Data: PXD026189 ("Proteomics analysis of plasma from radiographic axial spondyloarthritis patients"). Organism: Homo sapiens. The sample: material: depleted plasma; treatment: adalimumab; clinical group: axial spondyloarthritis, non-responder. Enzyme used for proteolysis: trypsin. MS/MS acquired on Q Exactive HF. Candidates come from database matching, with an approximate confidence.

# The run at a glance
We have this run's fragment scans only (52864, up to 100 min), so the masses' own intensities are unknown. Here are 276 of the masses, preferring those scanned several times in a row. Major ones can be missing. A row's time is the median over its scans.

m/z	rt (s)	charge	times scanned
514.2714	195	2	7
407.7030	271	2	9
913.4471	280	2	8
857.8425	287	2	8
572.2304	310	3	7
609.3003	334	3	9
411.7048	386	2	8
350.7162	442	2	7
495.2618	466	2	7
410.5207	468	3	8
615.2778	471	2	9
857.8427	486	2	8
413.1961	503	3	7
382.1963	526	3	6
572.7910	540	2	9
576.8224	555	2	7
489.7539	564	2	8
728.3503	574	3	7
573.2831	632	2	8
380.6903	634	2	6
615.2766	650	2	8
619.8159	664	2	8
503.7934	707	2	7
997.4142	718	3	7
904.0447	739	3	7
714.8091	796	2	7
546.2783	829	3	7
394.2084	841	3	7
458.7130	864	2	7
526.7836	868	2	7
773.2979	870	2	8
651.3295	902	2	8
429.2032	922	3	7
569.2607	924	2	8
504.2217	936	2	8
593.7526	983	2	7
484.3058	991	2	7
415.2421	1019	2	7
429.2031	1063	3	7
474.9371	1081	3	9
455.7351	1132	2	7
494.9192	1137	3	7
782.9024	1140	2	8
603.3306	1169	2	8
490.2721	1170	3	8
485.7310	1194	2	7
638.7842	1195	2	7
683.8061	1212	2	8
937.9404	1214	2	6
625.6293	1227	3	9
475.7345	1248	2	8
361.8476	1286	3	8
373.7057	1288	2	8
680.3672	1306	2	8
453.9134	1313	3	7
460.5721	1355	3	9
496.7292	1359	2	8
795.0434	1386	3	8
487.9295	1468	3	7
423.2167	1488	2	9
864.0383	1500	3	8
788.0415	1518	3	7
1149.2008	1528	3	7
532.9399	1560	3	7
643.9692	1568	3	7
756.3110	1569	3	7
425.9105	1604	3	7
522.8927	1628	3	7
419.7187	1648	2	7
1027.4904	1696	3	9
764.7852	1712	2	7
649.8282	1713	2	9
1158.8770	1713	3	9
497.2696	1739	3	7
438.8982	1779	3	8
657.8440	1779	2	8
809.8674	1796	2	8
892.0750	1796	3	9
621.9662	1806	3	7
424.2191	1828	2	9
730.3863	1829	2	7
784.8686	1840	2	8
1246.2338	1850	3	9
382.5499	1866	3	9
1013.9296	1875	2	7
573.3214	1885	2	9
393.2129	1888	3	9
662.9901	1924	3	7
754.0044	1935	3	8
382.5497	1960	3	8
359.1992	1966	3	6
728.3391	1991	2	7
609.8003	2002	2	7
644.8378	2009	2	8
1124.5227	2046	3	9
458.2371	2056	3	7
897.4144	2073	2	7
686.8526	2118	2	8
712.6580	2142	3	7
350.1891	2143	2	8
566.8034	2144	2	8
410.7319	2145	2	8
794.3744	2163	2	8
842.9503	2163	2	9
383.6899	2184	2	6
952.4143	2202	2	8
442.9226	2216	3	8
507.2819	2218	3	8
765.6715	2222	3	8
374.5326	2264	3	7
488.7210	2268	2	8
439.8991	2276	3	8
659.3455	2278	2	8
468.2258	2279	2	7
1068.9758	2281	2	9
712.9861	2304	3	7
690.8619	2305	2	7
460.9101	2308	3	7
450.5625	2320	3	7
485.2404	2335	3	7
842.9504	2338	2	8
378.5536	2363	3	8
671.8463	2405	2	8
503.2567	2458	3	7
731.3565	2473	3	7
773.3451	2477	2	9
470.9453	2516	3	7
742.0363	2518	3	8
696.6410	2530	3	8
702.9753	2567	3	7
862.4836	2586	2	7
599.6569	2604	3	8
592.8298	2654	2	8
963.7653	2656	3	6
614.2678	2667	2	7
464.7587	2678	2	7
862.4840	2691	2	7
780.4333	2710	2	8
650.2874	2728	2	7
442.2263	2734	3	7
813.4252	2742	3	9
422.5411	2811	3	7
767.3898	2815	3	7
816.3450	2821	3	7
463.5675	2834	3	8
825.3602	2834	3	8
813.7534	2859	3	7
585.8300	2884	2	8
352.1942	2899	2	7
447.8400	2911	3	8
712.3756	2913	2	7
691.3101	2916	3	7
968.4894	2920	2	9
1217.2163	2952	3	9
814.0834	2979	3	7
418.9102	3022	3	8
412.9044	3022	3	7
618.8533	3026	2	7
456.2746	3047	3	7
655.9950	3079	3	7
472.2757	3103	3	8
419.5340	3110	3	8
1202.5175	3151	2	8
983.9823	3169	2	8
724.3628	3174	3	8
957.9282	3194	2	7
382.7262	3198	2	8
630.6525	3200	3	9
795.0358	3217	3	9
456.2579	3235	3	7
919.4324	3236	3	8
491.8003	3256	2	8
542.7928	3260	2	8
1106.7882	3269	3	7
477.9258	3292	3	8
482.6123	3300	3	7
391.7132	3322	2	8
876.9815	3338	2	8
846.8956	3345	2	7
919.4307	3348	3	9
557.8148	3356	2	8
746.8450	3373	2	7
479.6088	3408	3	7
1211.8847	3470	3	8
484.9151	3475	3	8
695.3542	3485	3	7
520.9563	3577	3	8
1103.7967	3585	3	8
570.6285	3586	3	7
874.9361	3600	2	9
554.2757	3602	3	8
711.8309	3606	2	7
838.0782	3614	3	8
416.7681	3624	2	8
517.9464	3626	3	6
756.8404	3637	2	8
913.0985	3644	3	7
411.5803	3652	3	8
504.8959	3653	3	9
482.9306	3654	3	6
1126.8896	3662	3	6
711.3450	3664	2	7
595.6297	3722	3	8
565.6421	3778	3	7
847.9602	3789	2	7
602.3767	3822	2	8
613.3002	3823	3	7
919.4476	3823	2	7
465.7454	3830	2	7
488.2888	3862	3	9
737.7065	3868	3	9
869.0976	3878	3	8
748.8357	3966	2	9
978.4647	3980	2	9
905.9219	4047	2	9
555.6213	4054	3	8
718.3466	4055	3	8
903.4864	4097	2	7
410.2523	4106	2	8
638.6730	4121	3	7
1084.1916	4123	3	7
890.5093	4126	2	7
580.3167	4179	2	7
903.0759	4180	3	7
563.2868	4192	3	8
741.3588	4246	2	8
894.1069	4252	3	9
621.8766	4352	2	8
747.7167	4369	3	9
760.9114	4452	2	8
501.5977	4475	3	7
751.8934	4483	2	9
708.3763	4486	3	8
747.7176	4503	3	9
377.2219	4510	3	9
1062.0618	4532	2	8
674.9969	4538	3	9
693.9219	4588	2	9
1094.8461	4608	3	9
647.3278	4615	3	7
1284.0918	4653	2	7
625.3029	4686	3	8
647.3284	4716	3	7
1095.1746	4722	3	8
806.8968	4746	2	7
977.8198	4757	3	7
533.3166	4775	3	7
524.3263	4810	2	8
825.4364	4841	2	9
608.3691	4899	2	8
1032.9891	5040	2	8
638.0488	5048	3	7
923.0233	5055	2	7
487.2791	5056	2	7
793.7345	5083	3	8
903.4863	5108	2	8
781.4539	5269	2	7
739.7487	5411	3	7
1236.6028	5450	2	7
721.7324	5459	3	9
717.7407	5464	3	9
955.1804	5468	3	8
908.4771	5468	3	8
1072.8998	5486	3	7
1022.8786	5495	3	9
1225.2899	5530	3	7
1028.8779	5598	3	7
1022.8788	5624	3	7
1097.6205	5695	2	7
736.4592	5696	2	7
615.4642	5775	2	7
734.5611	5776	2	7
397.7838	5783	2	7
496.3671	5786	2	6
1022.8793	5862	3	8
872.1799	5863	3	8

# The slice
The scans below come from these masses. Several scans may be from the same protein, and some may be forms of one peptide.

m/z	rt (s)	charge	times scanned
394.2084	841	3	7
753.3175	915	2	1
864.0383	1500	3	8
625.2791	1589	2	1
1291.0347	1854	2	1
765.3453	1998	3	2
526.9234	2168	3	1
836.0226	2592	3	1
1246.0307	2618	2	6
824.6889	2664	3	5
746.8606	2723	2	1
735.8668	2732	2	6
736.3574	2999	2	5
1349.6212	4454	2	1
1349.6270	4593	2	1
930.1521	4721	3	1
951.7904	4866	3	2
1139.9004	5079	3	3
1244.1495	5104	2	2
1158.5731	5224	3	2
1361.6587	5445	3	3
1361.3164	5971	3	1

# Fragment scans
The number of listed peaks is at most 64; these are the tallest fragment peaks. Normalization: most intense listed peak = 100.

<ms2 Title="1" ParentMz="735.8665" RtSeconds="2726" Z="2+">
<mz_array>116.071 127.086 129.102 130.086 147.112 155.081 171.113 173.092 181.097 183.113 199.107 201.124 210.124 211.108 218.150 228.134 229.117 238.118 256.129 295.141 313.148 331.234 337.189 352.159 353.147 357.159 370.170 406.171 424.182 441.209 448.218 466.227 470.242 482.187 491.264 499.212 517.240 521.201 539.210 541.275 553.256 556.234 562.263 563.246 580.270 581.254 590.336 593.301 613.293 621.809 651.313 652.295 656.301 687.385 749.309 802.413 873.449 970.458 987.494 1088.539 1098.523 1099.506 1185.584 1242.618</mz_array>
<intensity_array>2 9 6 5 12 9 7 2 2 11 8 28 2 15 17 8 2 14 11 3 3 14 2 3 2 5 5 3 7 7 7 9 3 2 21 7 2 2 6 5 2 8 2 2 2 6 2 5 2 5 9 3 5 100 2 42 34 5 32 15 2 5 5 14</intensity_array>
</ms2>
Explained peaks: {"147.112": "y1", "218.150": "y2", "331.234": "y3", "491.264": "y4", "590.336": "y5", "687.385": "y6", "802.413": "y7", "873.449": "y8", "987.494": "y9", "1088.539": "y10", "1185.584": "y11", "593.301": "y11²⁺", "1242.618": "y12", "621.809": "y12²⁺", "229.117": "b2", "129.102": "y1-H2O", "130.086": "y1-NH3", "970.458": "y9-NH3", "613.293": "y12-NH3²⁺", "211.108": "b2-H2O", "466.227": "b5-H2O", "580.270": "b6-H2O", "581.254": "b6-NH3", "651.313": "b7-H2O", "652.295": "b7-NH3", "201.124": "a2", "127.086": "GP-CO internal", "155.081": "GP internal", "171.113": "PT-CO internal", "181.097": "PT-H2O internal", "199.107": "PT internal", "238.118": "GPT-H2O internal", "256.129": "GPT internal", "295.141": "PTN-H2O internal", "313.148": "PTN internal", "357.159": "PVC[+57.0215] internal", "370.170": "GPTN internal", "470.242": "PVC[+57.0215]L internal", "499.212": "PTNAD internal"}
Rank 1: EVGPTNADPVC[+57.0215]LAK
Certainty: firm, 99%

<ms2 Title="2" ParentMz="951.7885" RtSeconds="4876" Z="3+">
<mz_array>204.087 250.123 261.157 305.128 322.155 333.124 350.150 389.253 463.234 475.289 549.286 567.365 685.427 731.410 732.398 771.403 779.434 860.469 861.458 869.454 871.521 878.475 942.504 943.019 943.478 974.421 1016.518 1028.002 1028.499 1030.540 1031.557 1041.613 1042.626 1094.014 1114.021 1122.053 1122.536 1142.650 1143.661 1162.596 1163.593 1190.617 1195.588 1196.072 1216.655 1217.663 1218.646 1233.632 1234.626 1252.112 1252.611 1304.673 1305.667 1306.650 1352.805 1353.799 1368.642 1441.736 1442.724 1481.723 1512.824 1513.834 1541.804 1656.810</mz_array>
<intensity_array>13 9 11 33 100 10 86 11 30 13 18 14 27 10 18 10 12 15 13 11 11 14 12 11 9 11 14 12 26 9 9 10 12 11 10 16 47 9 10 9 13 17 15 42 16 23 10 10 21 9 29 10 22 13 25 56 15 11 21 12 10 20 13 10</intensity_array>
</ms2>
Explained peaks: {"261.157": "y2", "475.289": "y4", "732.398": "y7", "869.454": "y8", "1016.518": "y9", "1163.593": "y10", "1234.626": "y11", "1305.667": "y12", "1442.724": "y13", "1541.804": "y14", "771.403": "y14²⁺", "1656.810": "y15", "1028.499": "y19²⁺", "1094.014": "y20²⁺", "1122.536": "y21²⁺", "1196.072": "y22²⁺", "1252.611": "y23²⁺", "350.150": "b2", "463.234": "b3", "1114.021": "y21-NH3²⁺", "322.155": "a2"}
Rank 1: WYLFGMGNEVDVHAAFFHGQ[+0.9840]ALTNK
Certainty: good, 90%

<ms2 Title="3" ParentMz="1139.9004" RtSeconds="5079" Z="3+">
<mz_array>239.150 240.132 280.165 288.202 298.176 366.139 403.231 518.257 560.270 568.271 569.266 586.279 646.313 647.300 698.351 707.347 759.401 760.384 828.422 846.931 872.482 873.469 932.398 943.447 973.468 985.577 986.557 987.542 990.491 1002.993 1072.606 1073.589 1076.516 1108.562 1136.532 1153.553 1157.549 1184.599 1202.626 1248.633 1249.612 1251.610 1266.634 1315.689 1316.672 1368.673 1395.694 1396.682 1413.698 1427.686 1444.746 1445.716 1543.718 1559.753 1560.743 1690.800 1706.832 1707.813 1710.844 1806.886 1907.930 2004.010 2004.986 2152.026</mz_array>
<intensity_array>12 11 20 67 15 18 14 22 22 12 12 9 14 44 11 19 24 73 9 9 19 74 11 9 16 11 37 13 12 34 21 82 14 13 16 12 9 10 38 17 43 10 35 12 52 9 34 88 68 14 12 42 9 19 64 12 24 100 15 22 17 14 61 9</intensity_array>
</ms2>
Explained peaks: {"288.202": "y2", "403.231": "y3", "518.257": "y4", "647.300": "y5", "760.384": "y6", "873.469": "y7", "986.557": "y8", "1073.589": "y9", "1202.626": "y10", "1316.672": "y11", "1445.716": "y12", "1560.743": "y13", "1707.813": "y14", "1806.886": "y15", "1907.930": "y16", "2004.986": "y17", "1002.993": "y17²⁺", "2152.026": "y18", "1076.516": "y18²⁺", "586.279": "b5", "990.491": "b8", "1153.553": "b9", "1266.634": "b10", "1413.698": "b11", "707.347": "b11²⁺", "1427.686": "y12-H2O", "1543.718": "y13-NH3", "1690.800": "y14-NH3", "239.150": "b2-H2O", "240.132": "b2-NH3", "568.271": "b5-H2O", "569.266": "b5-NH3", "973.468": "b8-NH3", "1136.532": "b9-NH3", "1248.633": "b10-H2O", "1249.612": "b10-NH3", "1395.694": "b11-H2O", "1396.682": "b11-NH3", "698.351": "b11-H2O²⁺", "846.931": "b14-H2O²⁺", "280.165": "PTV-H2O internal", "298.176": "PTV internal", "560.270": "PTVFD internal"}
Rank 1: QKDVDKEFYLFPTVFDENESLLLEDN[+0.9840]IR
Certainty: firm, 99%

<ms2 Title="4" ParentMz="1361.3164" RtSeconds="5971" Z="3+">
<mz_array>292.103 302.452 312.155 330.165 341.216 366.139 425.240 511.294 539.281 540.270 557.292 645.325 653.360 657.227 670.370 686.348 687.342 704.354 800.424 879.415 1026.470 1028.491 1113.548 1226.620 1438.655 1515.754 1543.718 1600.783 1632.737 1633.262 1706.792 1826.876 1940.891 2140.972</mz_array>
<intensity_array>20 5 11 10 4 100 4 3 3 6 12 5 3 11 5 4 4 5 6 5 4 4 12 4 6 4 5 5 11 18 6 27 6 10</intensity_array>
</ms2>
Explained peaks: {"511.294": "y4", "1113.548": "y9", "1226.620": "y10", "1826.876": "y15", "1940.891": "y16", "2140.972": "y18", "1633.262": "y28²⁺", "1706.792": "y29²⁺", "330.165": "b3", "557.292": "b5", "670.370": "b6", "1026.470": "y17-H2O²⁺", "312.155": "b3-H2O", "425.240": "b4-H2O", "539.281": "b5-H2O", "540.270": "b5-NH3", "653.360": "b6-NH3", "800.424": "b7-NH3", "1515.754": "b14-NH3", "341.216": "INL internal", "645.325": "PATLFD internal"}
Rank 1: IDTINLFPATLFDAYM[+15.9949]VAQ[+0.9840]NPGEWMLSC[+57.0215]QNLNHLK
Certainty: fair, 65%
Not ruled out: IDTINLFPATLFDAYM[+15.9949]VAQN[+0.9840]PGEWMLSC[+57.0215]QNLNHLK [speculative, 15%]; other [speculative, 20%]
Positional isomers that this scan does not fully resolve.

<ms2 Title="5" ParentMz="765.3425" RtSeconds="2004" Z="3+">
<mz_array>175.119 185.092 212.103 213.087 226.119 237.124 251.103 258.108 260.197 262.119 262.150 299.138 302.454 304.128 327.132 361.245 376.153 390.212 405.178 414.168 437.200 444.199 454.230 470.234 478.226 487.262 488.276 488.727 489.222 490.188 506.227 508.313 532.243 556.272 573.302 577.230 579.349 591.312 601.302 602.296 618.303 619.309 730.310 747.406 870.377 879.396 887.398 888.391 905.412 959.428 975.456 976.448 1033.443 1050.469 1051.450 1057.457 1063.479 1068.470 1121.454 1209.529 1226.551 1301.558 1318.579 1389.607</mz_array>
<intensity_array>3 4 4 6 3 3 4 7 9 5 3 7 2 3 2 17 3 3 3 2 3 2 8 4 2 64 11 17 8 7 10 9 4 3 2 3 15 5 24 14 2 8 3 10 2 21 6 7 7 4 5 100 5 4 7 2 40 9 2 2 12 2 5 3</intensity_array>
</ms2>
Explained peaks: {"175.119": "y1", "262.150": "y2", "487.262": "y4", "879.396": "y7", "976.448": "y8", "488.727": "y8²⁺", "1063.479": "y9", "532.243": "y9²⁺", "1226.551": "y10", "1389.607": "y11", "262.119": "b2", "390.212": "b3", "618.303": "b5", "905.412": "b8", "1068.470": "b9", "1318.579": "b11", "470.234": "y4-NH3", "959.428": "y8-NH3", "730.310": "b6-NH3", "887.398": "b8-H2O", "888.391": "b8-NH3", "1050.469": "b9-H2O", "1051.450": "b9-NH3", "185.092": "SP internal", "212.103": "PN internal", "213.087": "N[+0.9840]P internal", "226.119": "PQ internal", "251.103": "YS internal", "299.138": "YY-CO internal", "327.132": "YY internal", "376.153": "YN[+0.9840]P internal", "414.168": "YYS internal"}
Rank 1: FNKNNEGTYYSPNYN[+0.9840]PQSR
Certainty: fair, 70%
Not ruled out: FNKNNEGTYYSPN[+0.9840]YNPQSR [speculative, 30%]
Positional isomers that this scan does not fully resolve.

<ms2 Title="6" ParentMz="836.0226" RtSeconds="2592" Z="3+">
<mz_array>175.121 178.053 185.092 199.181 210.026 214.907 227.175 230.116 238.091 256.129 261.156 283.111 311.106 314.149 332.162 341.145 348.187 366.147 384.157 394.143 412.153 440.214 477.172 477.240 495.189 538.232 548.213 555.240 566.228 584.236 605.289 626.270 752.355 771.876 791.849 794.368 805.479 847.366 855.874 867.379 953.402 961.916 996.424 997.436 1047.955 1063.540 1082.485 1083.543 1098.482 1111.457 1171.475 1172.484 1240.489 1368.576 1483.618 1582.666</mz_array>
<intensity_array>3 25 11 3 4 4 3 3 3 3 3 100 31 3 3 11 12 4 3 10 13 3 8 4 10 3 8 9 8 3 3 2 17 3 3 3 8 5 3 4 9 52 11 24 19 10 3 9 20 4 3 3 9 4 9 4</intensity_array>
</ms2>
Explained peaks: {"261.156": "y2", "348.187": "y3", "605.289": "y5", "752.355": "y6", "867.379": "y7", "996.424": "y8", "1111.457": "y9", "1240.489": "y10", "1368.576": "y11", "1483.618": "y12", "1582.666": "y13", "791.849": "y13²⁺", "855.874": "y14²⁺", "961.916": "y16²⁺", "997.436": "y17²⁺", "1047.955": "y18²⁺", "1098.482": "y19²⁺", "311.106": "b2", "412.153": "b3", "584.236": "b5", "230.116": "y4-H2O²⁺", "847.366": "y14-NH3²⁺", "953.402": "y16-NH3²⁺", "394.143": "b3-H2O", "495.189": "b4-H2O", "566.228": "b5-H2O", "1171.475": "b20-H2O²⁺", "283.111": "a2", "384.157": "a3", "341.145": "PDQ internal", "440.214": "PDQV internal", "555.240": "PDQVD internal"}
Rank 1: M[+31.9898]FTTAPDQVDKEDEDFQESNK
Certainty: good, 85%
Not ruled out: other [speculative, 15%]

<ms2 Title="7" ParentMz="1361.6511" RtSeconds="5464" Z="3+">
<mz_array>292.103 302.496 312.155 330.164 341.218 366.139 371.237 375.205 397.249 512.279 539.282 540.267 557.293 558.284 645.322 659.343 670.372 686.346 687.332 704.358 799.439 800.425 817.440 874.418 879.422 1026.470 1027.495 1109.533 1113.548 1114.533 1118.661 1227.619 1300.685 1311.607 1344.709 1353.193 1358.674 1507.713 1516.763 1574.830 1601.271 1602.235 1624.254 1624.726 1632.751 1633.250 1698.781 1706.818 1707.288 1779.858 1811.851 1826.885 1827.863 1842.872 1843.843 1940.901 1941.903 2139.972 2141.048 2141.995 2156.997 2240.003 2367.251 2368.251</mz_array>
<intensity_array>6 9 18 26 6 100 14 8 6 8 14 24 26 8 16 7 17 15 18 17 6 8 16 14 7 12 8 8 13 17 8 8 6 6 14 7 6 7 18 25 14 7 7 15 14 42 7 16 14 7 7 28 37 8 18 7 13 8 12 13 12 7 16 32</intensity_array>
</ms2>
Explained peaks: {"397.249": "y3", "512.279": "y4", "1027.495": "y8", "1114.533": "y9", "1227.619": "y10", "1358.674": "y11", "1827.863": "y15", "1941.903": "y16", "1633.250": "y28²⁺", "1706.818": "y29²⁺", "330.164": "b3", "557.293": "b5", "670.372": "b6", "817.440": "b7", "1842.872": "b16", "2141.048": "b19", "1026.470": "y17-H2O²⁺", "1624.254": "y28-H2O²⁺", "1624.726": "y28-NH3²⁺", "1811.851": "y31-NH3²⁺", "312.155": "b3-H2O", "539.282": "b5-H2O", "540.267": "b5-NH3", "799.439": "b7-H2O", "800.425": "b7-NH3", "341.218": "INL internal", "645.322": "PATLFD internal"}
Rank 1: IDTINLFPATLFDAYM[+15.9949]VAQNPGEWMLSC[+57.0215]QNLN[+0.9840]HLK via the M+1 peak
Certainty: fair, 65%
Not ruled out: IDTINLFPATLFDAYM[+15.9949]VAQ[+0.9840]NPGEWMLSC[+57.0215]QNLN[+0.9840]HLK [speculative, 15%]; other [speculative, 20%]
Deamidation and a 13C precursor both add about 1 Da.

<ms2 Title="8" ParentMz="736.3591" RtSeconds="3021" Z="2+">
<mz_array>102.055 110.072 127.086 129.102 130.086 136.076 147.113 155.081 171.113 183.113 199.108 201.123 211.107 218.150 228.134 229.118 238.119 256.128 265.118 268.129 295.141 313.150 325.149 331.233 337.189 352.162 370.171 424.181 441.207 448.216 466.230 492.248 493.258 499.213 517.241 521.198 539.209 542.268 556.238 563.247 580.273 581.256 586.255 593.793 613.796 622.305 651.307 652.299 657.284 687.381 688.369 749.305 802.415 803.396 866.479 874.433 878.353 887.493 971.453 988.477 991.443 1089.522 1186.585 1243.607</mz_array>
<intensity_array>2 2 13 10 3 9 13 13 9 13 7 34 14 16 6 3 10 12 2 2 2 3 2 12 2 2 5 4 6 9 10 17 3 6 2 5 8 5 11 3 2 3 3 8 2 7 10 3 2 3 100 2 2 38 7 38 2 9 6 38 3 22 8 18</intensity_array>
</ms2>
Explained peaks: no assignments
Rank 1: no peptide assigned

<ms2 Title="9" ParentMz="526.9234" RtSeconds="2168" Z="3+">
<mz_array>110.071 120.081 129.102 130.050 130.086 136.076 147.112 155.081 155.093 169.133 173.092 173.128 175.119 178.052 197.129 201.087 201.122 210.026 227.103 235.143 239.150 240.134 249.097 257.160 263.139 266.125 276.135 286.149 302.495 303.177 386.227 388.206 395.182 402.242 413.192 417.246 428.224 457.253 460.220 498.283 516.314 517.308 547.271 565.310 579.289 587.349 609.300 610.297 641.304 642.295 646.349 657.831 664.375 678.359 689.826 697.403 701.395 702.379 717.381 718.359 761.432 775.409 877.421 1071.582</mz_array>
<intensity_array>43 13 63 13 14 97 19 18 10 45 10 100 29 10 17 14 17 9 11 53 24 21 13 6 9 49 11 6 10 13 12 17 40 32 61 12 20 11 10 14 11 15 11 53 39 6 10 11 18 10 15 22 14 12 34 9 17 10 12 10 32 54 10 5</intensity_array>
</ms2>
Explained peaks: {"147.112": "y1", "517.308": "y4", "646.349": "y5", "717.381": "y6", "877.421": "y7", "641.304": "y11²⁺", "689.826": "y12²⁺", "460.220": "y12³⁺", "201.122": "b2", "129.102": "y1-H2O", "130.086": "y1-NH3", "609.300": "y11-CH4SO²⁺", "173.128": "a2"}
Rank 1: SLPGLSM[+15.9949]C[+57.0215]AEDRVK
Certainty: good, 90%

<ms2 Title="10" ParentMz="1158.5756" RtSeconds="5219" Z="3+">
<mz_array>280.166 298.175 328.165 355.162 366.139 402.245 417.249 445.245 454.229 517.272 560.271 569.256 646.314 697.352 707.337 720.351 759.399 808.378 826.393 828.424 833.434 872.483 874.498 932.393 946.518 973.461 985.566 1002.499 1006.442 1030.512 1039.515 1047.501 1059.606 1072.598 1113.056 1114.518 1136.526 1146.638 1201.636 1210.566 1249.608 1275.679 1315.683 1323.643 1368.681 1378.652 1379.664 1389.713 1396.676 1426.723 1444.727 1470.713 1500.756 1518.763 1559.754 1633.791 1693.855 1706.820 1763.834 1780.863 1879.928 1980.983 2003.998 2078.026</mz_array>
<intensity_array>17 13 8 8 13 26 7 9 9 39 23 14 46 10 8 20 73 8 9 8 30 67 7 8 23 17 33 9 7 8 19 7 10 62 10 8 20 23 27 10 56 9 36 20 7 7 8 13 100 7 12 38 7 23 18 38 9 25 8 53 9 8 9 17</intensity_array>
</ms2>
Explained peaks: no assignments
Rank 1: unidentified

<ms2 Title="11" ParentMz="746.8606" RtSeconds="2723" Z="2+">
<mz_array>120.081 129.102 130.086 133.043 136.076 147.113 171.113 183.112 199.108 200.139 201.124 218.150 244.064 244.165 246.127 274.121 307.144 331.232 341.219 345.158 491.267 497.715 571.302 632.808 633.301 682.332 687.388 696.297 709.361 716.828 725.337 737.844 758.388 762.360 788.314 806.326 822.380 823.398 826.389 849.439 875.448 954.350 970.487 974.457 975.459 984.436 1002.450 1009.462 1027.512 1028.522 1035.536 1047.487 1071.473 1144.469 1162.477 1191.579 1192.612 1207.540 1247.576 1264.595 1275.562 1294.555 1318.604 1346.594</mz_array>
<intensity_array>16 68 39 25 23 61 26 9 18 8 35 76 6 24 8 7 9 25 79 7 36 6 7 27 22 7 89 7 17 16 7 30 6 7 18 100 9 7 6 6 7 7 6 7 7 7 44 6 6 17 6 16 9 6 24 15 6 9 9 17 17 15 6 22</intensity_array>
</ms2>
Compared with scan 1, this peptide measures about 21.99 Da heavier. Shared peaks include that scan's y1, y2, y3, y4 and y6. Moved by the same mass, divided by the ion's charge: that scan's y9 to 1009.462, y12 to 1264.595, y12²⁺ to 632.808.
Explained peaks: {"147.113": "y1", "218.150": "y2", "331.232": "y3", "491.267": "y4", "687.388": "y6", "1009.462": "y9", "1264.595": "y12", "632.808": "y12²⁺", "682.332": "y13²⁺", "806.326": "b8", "1002.450": "b10", "1162.477": "b11", "1275.562": "b12", "1346.594": "b13", "129.102": "y1-H2O", "130.086": "y1-NH3", "200.139": "y2-H2O", "1247.576": "y12-NH3", "788.314": "b8-H2O", "984.436": "b10-H2O", "1144.469": "b11-H2O", "201.124": "a2", "974.457": "a10", "1318.604": "a13", "737.844": "precursor-H2O²⁺", "171.113": "PT-CO internal", "199.108": "PT internal", "246.127": "C[+57.0215]L-CO internal", "274.121": "C[+57.0215]L internal", "345.158": "C[+57.0215]LA internal", "133.043": "imm(C(cam))", "975.459": "a10 M+1"}
Rank 1: EVGPTNADPVC[+57.0215]LAK with a sodium ion in place of a proton (+21.982 Da); the site is not settled
Certainty: good, 90%

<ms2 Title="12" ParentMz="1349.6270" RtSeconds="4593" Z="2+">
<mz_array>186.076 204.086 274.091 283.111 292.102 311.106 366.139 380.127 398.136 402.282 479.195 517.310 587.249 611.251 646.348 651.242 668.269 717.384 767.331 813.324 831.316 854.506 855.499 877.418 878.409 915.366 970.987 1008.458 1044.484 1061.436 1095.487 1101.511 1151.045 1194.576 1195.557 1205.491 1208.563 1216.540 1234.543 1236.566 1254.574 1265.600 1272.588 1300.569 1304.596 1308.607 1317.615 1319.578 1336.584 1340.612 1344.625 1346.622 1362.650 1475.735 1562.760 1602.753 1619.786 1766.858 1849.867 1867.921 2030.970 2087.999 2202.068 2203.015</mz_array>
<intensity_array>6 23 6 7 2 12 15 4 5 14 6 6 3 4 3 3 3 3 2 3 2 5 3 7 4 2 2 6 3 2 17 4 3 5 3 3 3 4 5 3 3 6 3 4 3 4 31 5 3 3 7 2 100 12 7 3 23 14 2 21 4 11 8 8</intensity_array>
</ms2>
Against scan 9, this peptide measures about 1119.49 Da heavier. The peaks in common include that scan's y4, y5, y6 and y7.
Explained peaks: {"402.282": "y3", "517.310": "y4", "646.348": "y5", "717.384": "y6", "877.418": "y7", "1008.458": "y8", "1095.487": "y9", "1208.563": "y10", "1265.600": "y11", "1362.650": "y12", "1475.735": "y13", "1562.760": "y14", "1619.786": "y15", "1766.858": "y16", "1867.921": "y17", "2030.970": "y18", "2087.999": "y19", "1044.484": "y19²⁺", "2202.068": "y20", "1101.511": "y20²⁺", "1151.045": "y21²⁺", "1194.576": "y22²⁺", "311.106": "b2", "398.136": "b3", "611.251": "b5", "668.269": "b6", "1336.584": "b12", "1344.625": "y12-H2O", "1602.753": "y15-NH3", "1849.867": "y17-H2O", "380.127": "b3-H2O", "479.195": "b4-H2O", "651.242": "b6-NH3", "767.331": "b7-CH4SO", "813.324": "b7-H2O", "915.366": "b8-NH3", "1061.436": "b9-H2O", "1205.491": "b11-H2O", "1272.588": "b12-CH4SO", "1319.578": "b12-NH3", "283.111": "a2", "1317.615": "precursor-CH4SO²⁺", "1340.612": "precursor-H2O²⁺"}
Rank 1: M[+15.9949]YSVNGYTFGSLPGLSMC[+57.0215]AEDRVK
Certainty: good, 90%

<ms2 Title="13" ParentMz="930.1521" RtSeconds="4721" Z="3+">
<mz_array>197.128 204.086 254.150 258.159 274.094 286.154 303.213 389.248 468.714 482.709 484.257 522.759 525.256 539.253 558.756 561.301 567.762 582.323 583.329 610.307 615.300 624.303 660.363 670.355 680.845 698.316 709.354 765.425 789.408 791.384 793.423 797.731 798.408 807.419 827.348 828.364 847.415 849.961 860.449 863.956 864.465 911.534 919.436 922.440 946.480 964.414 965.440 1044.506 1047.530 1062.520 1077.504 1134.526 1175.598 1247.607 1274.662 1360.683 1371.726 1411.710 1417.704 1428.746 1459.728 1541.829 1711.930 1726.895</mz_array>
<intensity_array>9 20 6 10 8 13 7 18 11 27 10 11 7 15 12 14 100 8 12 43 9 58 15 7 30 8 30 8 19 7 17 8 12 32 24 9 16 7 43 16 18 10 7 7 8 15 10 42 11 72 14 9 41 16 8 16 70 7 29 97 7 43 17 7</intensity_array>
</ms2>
Explained peaks: {"389.248": "y3", "561.301": "y5", "660.363": "y6", "789.408": "y7", "860.449": "y8", "1062.520": "y9", "1175.598": "y10", "1274.662": "y11", "1371.726": "y12", "1428.746": "y13", "1541.829": "y14", "1711.930": "y16", "286.154": "b2", "698.316": "b6", "827.348": "b7", "964.414": "b8", "482.709": "b8²⁺", "1077.504": "b9", "539.253": "b9²⁺", "1134.526": "b10", "567.762": "b10²⁺", "1247.607": "b11", "624.303": "b11²⁺", "1360.683": "b12", "680.845": "b12²⁺", "1417.704": "b13", "709.354": "b13²⁺", "807.419": "b15²⁺", "1726.895": "b16", "863.956": "b16²⁺", "1044.506": "y9-H2O", "522.759": "y9-H2O²⁺", "1411.710": "y13-NH3", "558.756": "b10-H2O²⁺", "615.300": "b11-H2O²⁺", "798.408": "b15-H2O²⁺", "258.159": "a2", "197.128": "PV internal", "254.150": "GPV internal", "864.465": "b16²⁺ M+1"}
Rank 1: ERGPEEEHLGILGPVIW[+15.9949]AEVGDTIR
Certainty: good, 90%

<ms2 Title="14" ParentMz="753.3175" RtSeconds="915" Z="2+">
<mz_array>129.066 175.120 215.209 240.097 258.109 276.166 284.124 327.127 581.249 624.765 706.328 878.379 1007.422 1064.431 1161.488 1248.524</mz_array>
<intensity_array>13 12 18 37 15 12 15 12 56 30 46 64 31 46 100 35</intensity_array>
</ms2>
Explained peaks: {"175.120": "y1", "276.166": "y2", "706.328": "y6", "878.379": "y8", "1007.422": "y9", "1064.431": "y10", "1161.488": "y11", "581.249": "y11²⁺", "1248.524": "y12", "624.765": "y12²⁺", "258.109": "b2", "240.097": "b2-H2O", "327.127": "b3-H2O", "284.124": "PGE internal"}
Rank 1: EQSPGEGDGNC[+57.0215]VTR
Certainty: firm, 99%

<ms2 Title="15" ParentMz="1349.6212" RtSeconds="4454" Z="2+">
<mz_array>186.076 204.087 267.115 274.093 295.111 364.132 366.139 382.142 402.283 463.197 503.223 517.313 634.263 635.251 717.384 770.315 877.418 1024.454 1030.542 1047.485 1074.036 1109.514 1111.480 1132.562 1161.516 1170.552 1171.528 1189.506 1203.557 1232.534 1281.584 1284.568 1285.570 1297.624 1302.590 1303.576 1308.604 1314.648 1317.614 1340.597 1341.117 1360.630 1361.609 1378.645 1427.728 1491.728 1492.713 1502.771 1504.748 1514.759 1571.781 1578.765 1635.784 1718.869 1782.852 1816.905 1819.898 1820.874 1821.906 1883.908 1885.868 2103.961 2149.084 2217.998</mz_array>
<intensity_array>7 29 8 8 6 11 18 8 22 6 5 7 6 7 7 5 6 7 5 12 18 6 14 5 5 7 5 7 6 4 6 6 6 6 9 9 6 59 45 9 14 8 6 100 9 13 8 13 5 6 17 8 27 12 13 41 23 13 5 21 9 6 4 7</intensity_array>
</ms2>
Same precursor as scan 12, but 2 min earlier. A modification may sit on another residue here, which would move the fragments between the two sites. Recurring here: that scan's y3, y4, y6 and y7.
Explained peaks: {"402.283": "y3", "517.313": "y4", "717.384": "y6", "877.418": "y7", "1024.454": "y8", "1111.480": "y9", "1281.584": "y11", "1378.645": "y12", "1491.728": "y13", "1578.765": "y14", "1635.784": "y15", "1782.852": "y16", "1883.908": "y17", "2103.961": "y19", "2217.998": "y20", "1109.514": "y20²⁺", "295.111": "b2", "382.142": "b3", "1047.485": "y9-CH4SO", "1314.648": "y12-CH4SO", "1360.630": "y12-H2O", "1361.609": "y12-NH3", "1427.728": "y13-CH4SO", "1514.759": "y14-CH4SO", "1571.781": "y15-CH4SO", "1819.898": "y17-CH4SO", "364.132": "b3-H2O", "463.197": "b4-H2O", "634.263": "b6-H2O", "635.251": "b6-NH3", "1189.506": "b11-H2O", "1302.590": "b12-H2O", "1303.576": "b12-NH3", "267.115": "a2", "1317.614": "precursor-CH4SO²⁺", "1340.597": "precursor-H2O²⁺", "1341.117": "precursor-NH3²⁺"}
Rank 1: MYSVNGYTFGSLPGLSM[+15.9949]C[+57.0215]AEDRVK
Certainty: firm, 99%

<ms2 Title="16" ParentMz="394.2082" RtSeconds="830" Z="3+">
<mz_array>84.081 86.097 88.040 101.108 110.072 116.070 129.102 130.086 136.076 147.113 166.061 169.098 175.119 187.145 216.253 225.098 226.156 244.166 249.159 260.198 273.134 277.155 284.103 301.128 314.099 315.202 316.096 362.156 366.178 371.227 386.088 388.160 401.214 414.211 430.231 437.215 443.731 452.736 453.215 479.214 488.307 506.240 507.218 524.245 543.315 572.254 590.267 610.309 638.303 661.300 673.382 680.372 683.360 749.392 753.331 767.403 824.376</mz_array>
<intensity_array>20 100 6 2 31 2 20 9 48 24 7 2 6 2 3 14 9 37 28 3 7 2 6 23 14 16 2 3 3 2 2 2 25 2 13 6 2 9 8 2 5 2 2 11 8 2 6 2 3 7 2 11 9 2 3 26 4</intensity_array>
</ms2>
Explained peaks: {"147.113": "y1", "244.166": "y2", "315.202": "y3", "430.231": "y4", "543.315": "y5", "680.372": "y6", "767.403": "y7", "452.736": "y8²⁺", "277.155": "b2", "414.211": "b3", "638.303": "b5", "129.102": "y1-H2O", "130.086": "y1-NH3", "226.156": "y2-H2O", "749.392": "y7-H2O", "443.731": "y8-H2O²⁺", "249.159": "a2", "610.309": "a5", "169.098": "AP internal", "225.098": "HS internal", "273.134": "YH-CO internal", "301.128": "YH internal", "362.156": "HSH internal", "366.178": "HID internal", "388.160": "YHS internal", "437.215": "HIDA internal", "84.081": "imm(K-NH3)", "86.097": "imm(L/I)", "88.040": "imm(D)", "101.108": "imm(K)", "110.072": "imm(H)", "136.076": "imm(Y)"}
Rank 1: IYHSHIDAPK
Certainty: firm, 99%

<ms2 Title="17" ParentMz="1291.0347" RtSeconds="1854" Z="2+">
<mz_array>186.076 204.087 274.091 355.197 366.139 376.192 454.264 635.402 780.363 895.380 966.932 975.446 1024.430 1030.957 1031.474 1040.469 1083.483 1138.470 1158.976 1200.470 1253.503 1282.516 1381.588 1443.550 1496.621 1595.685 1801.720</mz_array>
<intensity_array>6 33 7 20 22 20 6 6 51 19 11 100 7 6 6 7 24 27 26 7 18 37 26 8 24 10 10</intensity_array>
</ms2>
Explained peaks: {"376.192": "y3", "780.363": "y6", "895.380": "y7", "1024.430": "y8", "1138.470": "y9", "1253.503": "y10", "1381.588": "y11", "1496.621": "y12", "1595.685": "y13", "975.446": "y16²⁺", "1083.483": "y18²⁺", "1158.976": "y19²⁺", "1200.470": "b10", "1801.720": "b15", "966.932": "y16-NH3²⁺", "1030.957": "y17-H2O²⁺", "1282.516": "precursor-NH3²⁺", "355.197": "PEK internal", "454.264": "PEKV internal"}
Rank 1: TYC[+47.9847]SEPEKVDKDNEDFQESNR
Certainty: good, 90%

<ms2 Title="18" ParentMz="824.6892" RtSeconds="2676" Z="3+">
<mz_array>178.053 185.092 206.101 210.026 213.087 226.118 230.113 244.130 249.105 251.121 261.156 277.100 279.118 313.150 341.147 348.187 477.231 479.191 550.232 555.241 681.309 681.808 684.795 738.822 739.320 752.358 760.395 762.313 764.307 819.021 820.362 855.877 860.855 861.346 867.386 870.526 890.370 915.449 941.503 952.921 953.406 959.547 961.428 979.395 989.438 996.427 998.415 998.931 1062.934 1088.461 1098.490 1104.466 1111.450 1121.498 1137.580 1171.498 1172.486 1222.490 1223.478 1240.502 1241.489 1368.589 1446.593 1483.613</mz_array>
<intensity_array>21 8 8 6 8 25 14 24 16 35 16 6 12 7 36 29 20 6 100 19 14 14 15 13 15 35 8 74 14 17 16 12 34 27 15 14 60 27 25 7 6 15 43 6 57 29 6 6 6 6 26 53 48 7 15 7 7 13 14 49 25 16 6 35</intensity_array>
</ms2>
Compared with scan 6, this peptide measures about 34.00 Da lighter. The peaks in common include that scan's y6, y7, y8, y9, y10, y11, y12 and y14²⁺.
Explained peaks: {"261.156": "y2", "348.187": "y3", "477.231": "y4", "752.358": "y6", "867.386": "y7", "996.427": "y8", "1111.450": "y9", "1240.502": "y10", "1368.589": "y11", "684.795": "y11²⁺", "1483.613": "y12", "855.877": "y14²⁺", "952.921": "y16²⁺", "762.313": "b7", "890.370": "b8", "989.438": "b9", "1104.466": "b10", "681.309": "b12²⁺", "738.822": "b13²⁺", "860.855": "b15²⁺", "998.415": "b17²⁺", "1062.934": "b18²⁺", "244.130": "y2-NH3", "230.113": "y4-H2O²⁺", "979.395": "y8-NH3", "1222.490": "y10-H2O", "1223.478": "y10-NH3", "277.100": "b2-H2O", "479.191": "b4-H2O", "550.232": "b5-H2O", "819.021": "precursor-NH3³⁺", "681.808": "b12²⁺ M+1", "739.320": "b13²⁺ M+1"}
Rank 1: M[+15.9949]FTTAPD[-18.0106]QVDKEDEDFQESNK
Certainty: fair, 70%
Not ruled out: M[+15.9949]FT[-18.0106]TAPDQVDKEDEDFQESNK [speculative, 5%]; M[+15.9949]FTT[-18.0106]APDQVDKEDEDFQESNK [speculative, 5%]; other [speculative, 20%]
Positional isomers that this scan does not fully resolve.

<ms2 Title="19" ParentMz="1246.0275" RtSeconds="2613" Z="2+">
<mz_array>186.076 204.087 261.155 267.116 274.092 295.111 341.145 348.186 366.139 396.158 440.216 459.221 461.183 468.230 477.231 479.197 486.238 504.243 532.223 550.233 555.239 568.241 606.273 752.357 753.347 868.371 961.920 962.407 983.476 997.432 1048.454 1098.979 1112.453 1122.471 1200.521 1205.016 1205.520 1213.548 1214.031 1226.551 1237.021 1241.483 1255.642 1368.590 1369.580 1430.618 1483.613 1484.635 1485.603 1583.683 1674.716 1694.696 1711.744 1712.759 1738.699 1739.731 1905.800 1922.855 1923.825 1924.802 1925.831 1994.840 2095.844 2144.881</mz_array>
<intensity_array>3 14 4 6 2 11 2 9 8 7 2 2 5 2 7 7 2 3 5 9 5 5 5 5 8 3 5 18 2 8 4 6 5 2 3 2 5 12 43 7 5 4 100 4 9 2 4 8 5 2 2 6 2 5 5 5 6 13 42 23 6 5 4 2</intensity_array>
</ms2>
Explained peaks: {"261.155": "y2", "348.186": "y3", "477.231": "y4", "606.273": "y5", "753.347": "y6", "868.371": "y7", "1112.453": "y9", "1241.483": "y10", "1369.580": "y11", "1583.683": "y13", "1711.744": "y14", "1923.825": "y16", "962.407": "y16²⁺", "1994.840": "y17", "1048.454": "y18²⁺", "1098.979": "y19²⁺", "295.111": "b2", "396.158": "b3", "568.241": "b5", "1122.471": "b10", "1738.699": "b15", "459.221": "y4-H2O", "1694.696": "y14-NH3", "1905.800": "y16-H2O", "479.197": "b4-H2O", "504.243": "b5-CH4SO", "550.233": "b5-H2O", "1674.716": "b15-CH4SO", "267.116": "a2", "1214.031": "precursor-CH4SO²⁺", "1237.021": "precursor-H2O²⁺", "341.145": "PDQ internal", "440.216": "PDQV internal", "555.239": "PDQVD internal"}
Rank 1: M[+15.9949]FTTAPDQVDKEDEDFQ[+0.9840]ESNK
Certainty: firm, 99%

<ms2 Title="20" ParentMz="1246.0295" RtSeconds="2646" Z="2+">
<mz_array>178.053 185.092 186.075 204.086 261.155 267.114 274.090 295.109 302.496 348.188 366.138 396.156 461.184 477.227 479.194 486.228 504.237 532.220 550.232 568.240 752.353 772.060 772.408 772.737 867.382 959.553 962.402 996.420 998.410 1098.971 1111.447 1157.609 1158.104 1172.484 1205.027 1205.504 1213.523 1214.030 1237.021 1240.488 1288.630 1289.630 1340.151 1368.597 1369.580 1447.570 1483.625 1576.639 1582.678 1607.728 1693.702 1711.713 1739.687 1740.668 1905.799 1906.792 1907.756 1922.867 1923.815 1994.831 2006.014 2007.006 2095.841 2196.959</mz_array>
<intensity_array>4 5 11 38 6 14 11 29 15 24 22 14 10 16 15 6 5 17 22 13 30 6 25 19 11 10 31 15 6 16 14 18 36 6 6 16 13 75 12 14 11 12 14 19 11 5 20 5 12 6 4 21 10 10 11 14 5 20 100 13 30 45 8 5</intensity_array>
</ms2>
The same precursor as scan 19. A modification may sit on another residue here, which would move the fragments between the two sites. Shared peaks include that scan's b5, y2, y3, y4, y14, y16²⁺, y17 and y19²⁺.
Explained peaks: {"261.155": "y2", "348.188": "y3", "477.227": "y4", "752.353": "y6", "867.382": "y7", "996.420": "y8", "1111.447": "y9", "1240.488": "y10", "1582.678": "y13", "1711.713": "y14", "962.402": "y16²⁺", "1994.831": "y17", "1098.971": "y19²⁺", "295.109": "b2", "396.156": "b3", "568.240": "b5", "1739.687": "b15", "1693.702": "y14-H2O", "1905.799": "y16-H2O", "479.194": "b4-H2O", "550.232": "b5-H2O", "267.114": "a2", "1237.021": "precursor-H2O²⁺", "1906.792": "y16-H2O M+1"}
Rank 1: M[+15.9949]FTTAPDQ[+0.9840]VDKEDEDFQESNK
Certainty: firm, 98%

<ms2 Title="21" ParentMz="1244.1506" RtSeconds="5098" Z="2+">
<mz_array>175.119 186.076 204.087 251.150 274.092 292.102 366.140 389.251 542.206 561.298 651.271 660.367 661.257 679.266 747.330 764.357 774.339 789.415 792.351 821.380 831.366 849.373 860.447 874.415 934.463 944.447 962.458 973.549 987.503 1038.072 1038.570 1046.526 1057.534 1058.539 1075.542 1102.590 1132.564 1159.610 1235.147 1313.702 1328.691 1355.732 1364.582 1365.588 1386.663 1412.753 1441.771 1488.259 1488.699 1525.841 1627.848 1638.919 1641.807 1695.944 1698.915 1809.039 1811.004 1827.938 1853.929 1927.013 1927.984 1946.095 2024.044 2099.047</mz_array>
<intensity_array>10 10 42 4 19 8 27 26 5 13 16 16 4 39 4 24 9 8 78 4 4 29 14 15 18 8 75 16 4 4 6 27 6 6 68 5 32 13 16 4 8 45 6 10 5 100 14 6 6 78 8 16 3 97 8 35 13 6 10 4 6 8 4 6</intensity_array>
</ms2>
Relative to scan 13, the neutral mass is about 301.15 Da lighter. Recurring here: that scan's y3, y5, y6, y7 and y8.
Explained peaks: {"175.119": "y1", "389.251": "y3", "561.298": "y5", "660.367": "y6", "789.415": "y7", "860.447": "y8", "1046.526": "y9", "1159.610": "y10", "1355.732": "y12", "1412.753": "y13", "1525.841": "y14", "1638.919": "y15", "1695.944": "y16", "1809.039": "y17", "1946.095": "y18", "973.549": "y18²⁺", "1038.072": "y19²⁺", "1102.590": "y20²⁺", "542.206": "b5", "679.266": "b6", "792.351": "b7", "849.373": "b8", "962.458": "b9", "1075.542": "b10", "1132.564": "b11", "1328.691": "b13", "1441.771": "b14", "1627.848": "b15", "1827.938": "b17", "1927.013": "b18", "2099.047": "b20", "661.257": "b6-H2O", "774.339": "b7-H2O", "831.366": "b8-H2O", "944.447": "b9-H2O", "1057.534": "b10-H2O", "651.271": "a6", "764.357": "a7", "821.380": "a8", "934.463": "a9", "1235.147": "precursor-H2O²⁺", "251.150": "HL internal", "1038.570": "y19²⁺ M+1", "1058.539": "b10-H2O M+1"}
Rank 1: GPEEEHLGILGPVIWAEVGDTIR
Certainty: firm, 99%

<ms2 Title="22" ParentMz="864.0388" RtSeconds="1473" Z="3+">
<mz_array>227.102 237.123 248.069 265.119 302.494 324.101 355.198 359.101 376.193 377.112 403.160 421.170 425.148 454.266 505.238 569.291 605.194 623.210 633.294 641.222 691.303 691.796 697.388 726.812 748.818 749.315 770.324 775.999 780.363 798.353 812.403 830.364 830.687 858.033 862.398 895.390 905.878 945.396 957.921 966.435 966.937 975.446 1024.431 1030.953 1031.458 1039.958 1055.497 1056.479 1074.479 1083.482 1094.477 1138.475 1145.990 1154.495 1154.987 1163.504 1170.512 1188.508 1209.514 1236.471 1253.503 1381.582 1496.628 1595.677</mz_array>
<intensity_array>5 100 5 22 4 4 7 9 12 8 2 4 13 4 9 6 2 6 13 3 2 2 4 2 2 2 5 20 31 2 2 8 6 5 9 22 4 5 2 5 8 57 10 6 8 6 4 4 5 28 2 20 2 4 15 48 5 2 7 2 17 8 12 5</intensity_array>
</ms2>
Against scan 17, this peptide measures about 9.04 Da heavier. Recurring here: scan 17's y8, y9, y10, y11, y12, y13, y16²⁺ and y18²⁺. Moved by the same mass, divided by the ion's charge: that scan's b10 to 1209.514, y19²⁺ to 1163.504.
Explained peaks: {"376.193": "y3", "505.238": "y4", "633.294": "y5", "780.363": "y6", "895.390": "y7", "1024.431": "y8", "1138.475": "y9", "1253.503": "y10", "1381.582": "y11", "691.303": "y11²⁺", "1496.628": "y12", "748.818": "y12²⁺", "1595.677": "y13", "798.353": "y13²⁺", "862.398": "y14²⁺", "975.446": "y16²⁺", "1039.958": "y17²⁺", "1083.482": "y18²⁺", "1163.504": "y19²⁺", "775.999": "y19³⁺", "265.119": "b2", "425.148": "b3", "641.222": "b5", "1094.477": "b9", "1209.514": "b10", "726.812": "b12²⁺", "905.878": "b15²⁺", "1236.471": "y10-NH3", "966.435": "y16-H2O²⁺", "966.937": "y16-NH3²⁺", "1030.953": "y17-H2O²⁺", "1031.458": "y17-NH3²⁺", "1074.479": "y18-H2O²⁺", "1154.495": "y19-H2O²⁺", "1154.987": "y19-NH3²⁺", "623.210": "b5-H2O", "237.123": "a2", "858.033": "precursor-H2O³⁺", "227.102": "EP internal", "248.069": "C[+57.0215]S internal", "324.101": "YC[+57.0215] internal", "355.198": "PEK internal", "359.101": "C[+57.0215]SE-H2O internal", "377.112": "C[+57.0215]SE internal", "454.266": "PEKV internal", "569.291": "PEKVD internal", "697.388": "PEKVDK internal", "749.315": "y12²⁺ M+1"}
Rank 1: TYC[+57.0215]SEPEKVDKDNEDFQESNR
Certainty: firm, 99%

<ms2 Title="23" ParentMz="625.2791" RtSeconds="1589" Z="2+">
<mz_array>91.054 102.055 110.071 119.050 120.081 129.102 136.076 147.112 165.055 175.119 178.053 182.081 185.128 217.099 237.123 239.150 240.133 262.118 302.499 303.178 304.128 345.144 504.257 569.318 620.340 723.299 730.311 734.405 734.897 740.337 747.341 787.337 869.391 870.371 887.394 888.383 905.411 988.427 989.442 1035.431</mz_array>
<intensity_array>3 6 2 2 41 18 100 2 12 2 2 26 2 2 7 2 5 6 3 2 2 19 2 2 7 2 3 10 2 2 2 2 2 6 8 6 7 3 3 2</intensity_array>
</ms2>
Explained peaks: {"182.081": "y1", "345.144": "y2", "988.427": "y8", "262.118": "b2", "504.257": "b4", "747.341": "b6", "905.411": "b8", "730.311": "b6-NH3", "787.337": "b7-NH3", "887.394": "b8-H2O", "888.383": "b8-NH3", "102.055": "imm(E)", "120.081": "imm(F)", "136.076": "imm(Y)"}
Rank 1: FNKNNEGTYY
Certainty: firm, 99%

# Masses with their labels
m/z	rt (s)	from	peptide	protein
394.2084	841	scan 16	IYHSHIDAPK	CP
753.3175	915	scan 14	EQSPGEGDGNC[+57.0215]VTR	CP
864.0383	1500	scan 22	TYC[+57.0215]SEPEKVDKDNEDFQESNR	CP
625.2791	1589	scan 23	FNKNNEGTYY	CP
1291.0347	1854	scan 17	TYC[+47.9847]SEPEKVDKDNEDFQESNR	CP
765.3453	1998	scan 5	FNKNNEGTYYSPNYN[+0.9840]PQSR (site uncertain)	CP
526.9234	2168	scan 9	SLPGLSM[+15.9949]C[+57.0215]AEDRVK	CP
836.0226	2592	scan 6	M[+31.9898]FTTAPDQVDKEDEDFQESNK	CP
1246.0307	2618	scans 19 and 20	M[+15.9949]FTTAPDQVDKEDEDFQ[+0.9840]ESNK	CP
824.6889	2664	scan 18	M[+15.9949]FTTAPD[-18.0106]QVDKEDEDFQESNK (site uncertain)	CP
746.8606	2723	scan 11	EVGPTNADPVC[+57.0215]LAK + a sodium ion in place of a proton (+21.982 Da) (site open)	CP
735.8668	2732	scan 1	EVGPTNADPVC[+57.0215]LAK	CP
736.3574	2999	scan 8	not assigned	-
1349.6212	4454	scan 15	MYSVNGYTFGSLPGLSM[+15.9949]C[+57.0215]AEDRVK	CP
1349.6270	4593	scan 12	M[+15.9949]YSVNGYTFGSLPGLSMC[+57.0215]AEDRVK	CP
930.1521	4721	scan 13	ERGPEEEHLGILGPVIW[+15.9949]AEVGDTIR	CP
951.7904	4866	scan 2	WYLFGMGNEVDVHAAFFHGQ[+0.9840]ALTNK	CP
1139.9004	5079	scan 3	QKDVDKEFYLFPTVFDENESLLLEDN[+0.9840]IR	CP
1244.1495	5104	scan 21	GPEEEHLGILGPVIWAEVGDTIR	CP
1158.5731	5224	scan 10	not assigned	-
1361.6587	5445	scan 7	IDTINLFPATLFDAYM[+15.9949]VAQNPGEWMLSC[+57.0215]QNLN[+0.9840]HLK via the M+1 peak (uncertain)	CP, if the peptide is right
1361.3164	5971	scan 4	IDTINLFPATLFDAYM[+15.9949]VAQ[+0.9840]NPGEWMLSC[+57.0215]QNLNHLK (uncertain)	CP, if the peptide is right

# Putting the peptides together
- Scans 1, 2, 3, 5, 6, 9, 11, 12, 13, 14, 15, 16, 17, 18, 19, 20, 21, 22 and 23: 13 peptides of Ceruloplasmin (CP, P00450). These scans cover residues 164-187, 238-307, 438-462, 482-500, 524-537 and 571-619 of its 1065 residues. Scans 4 and 7 may belong here too.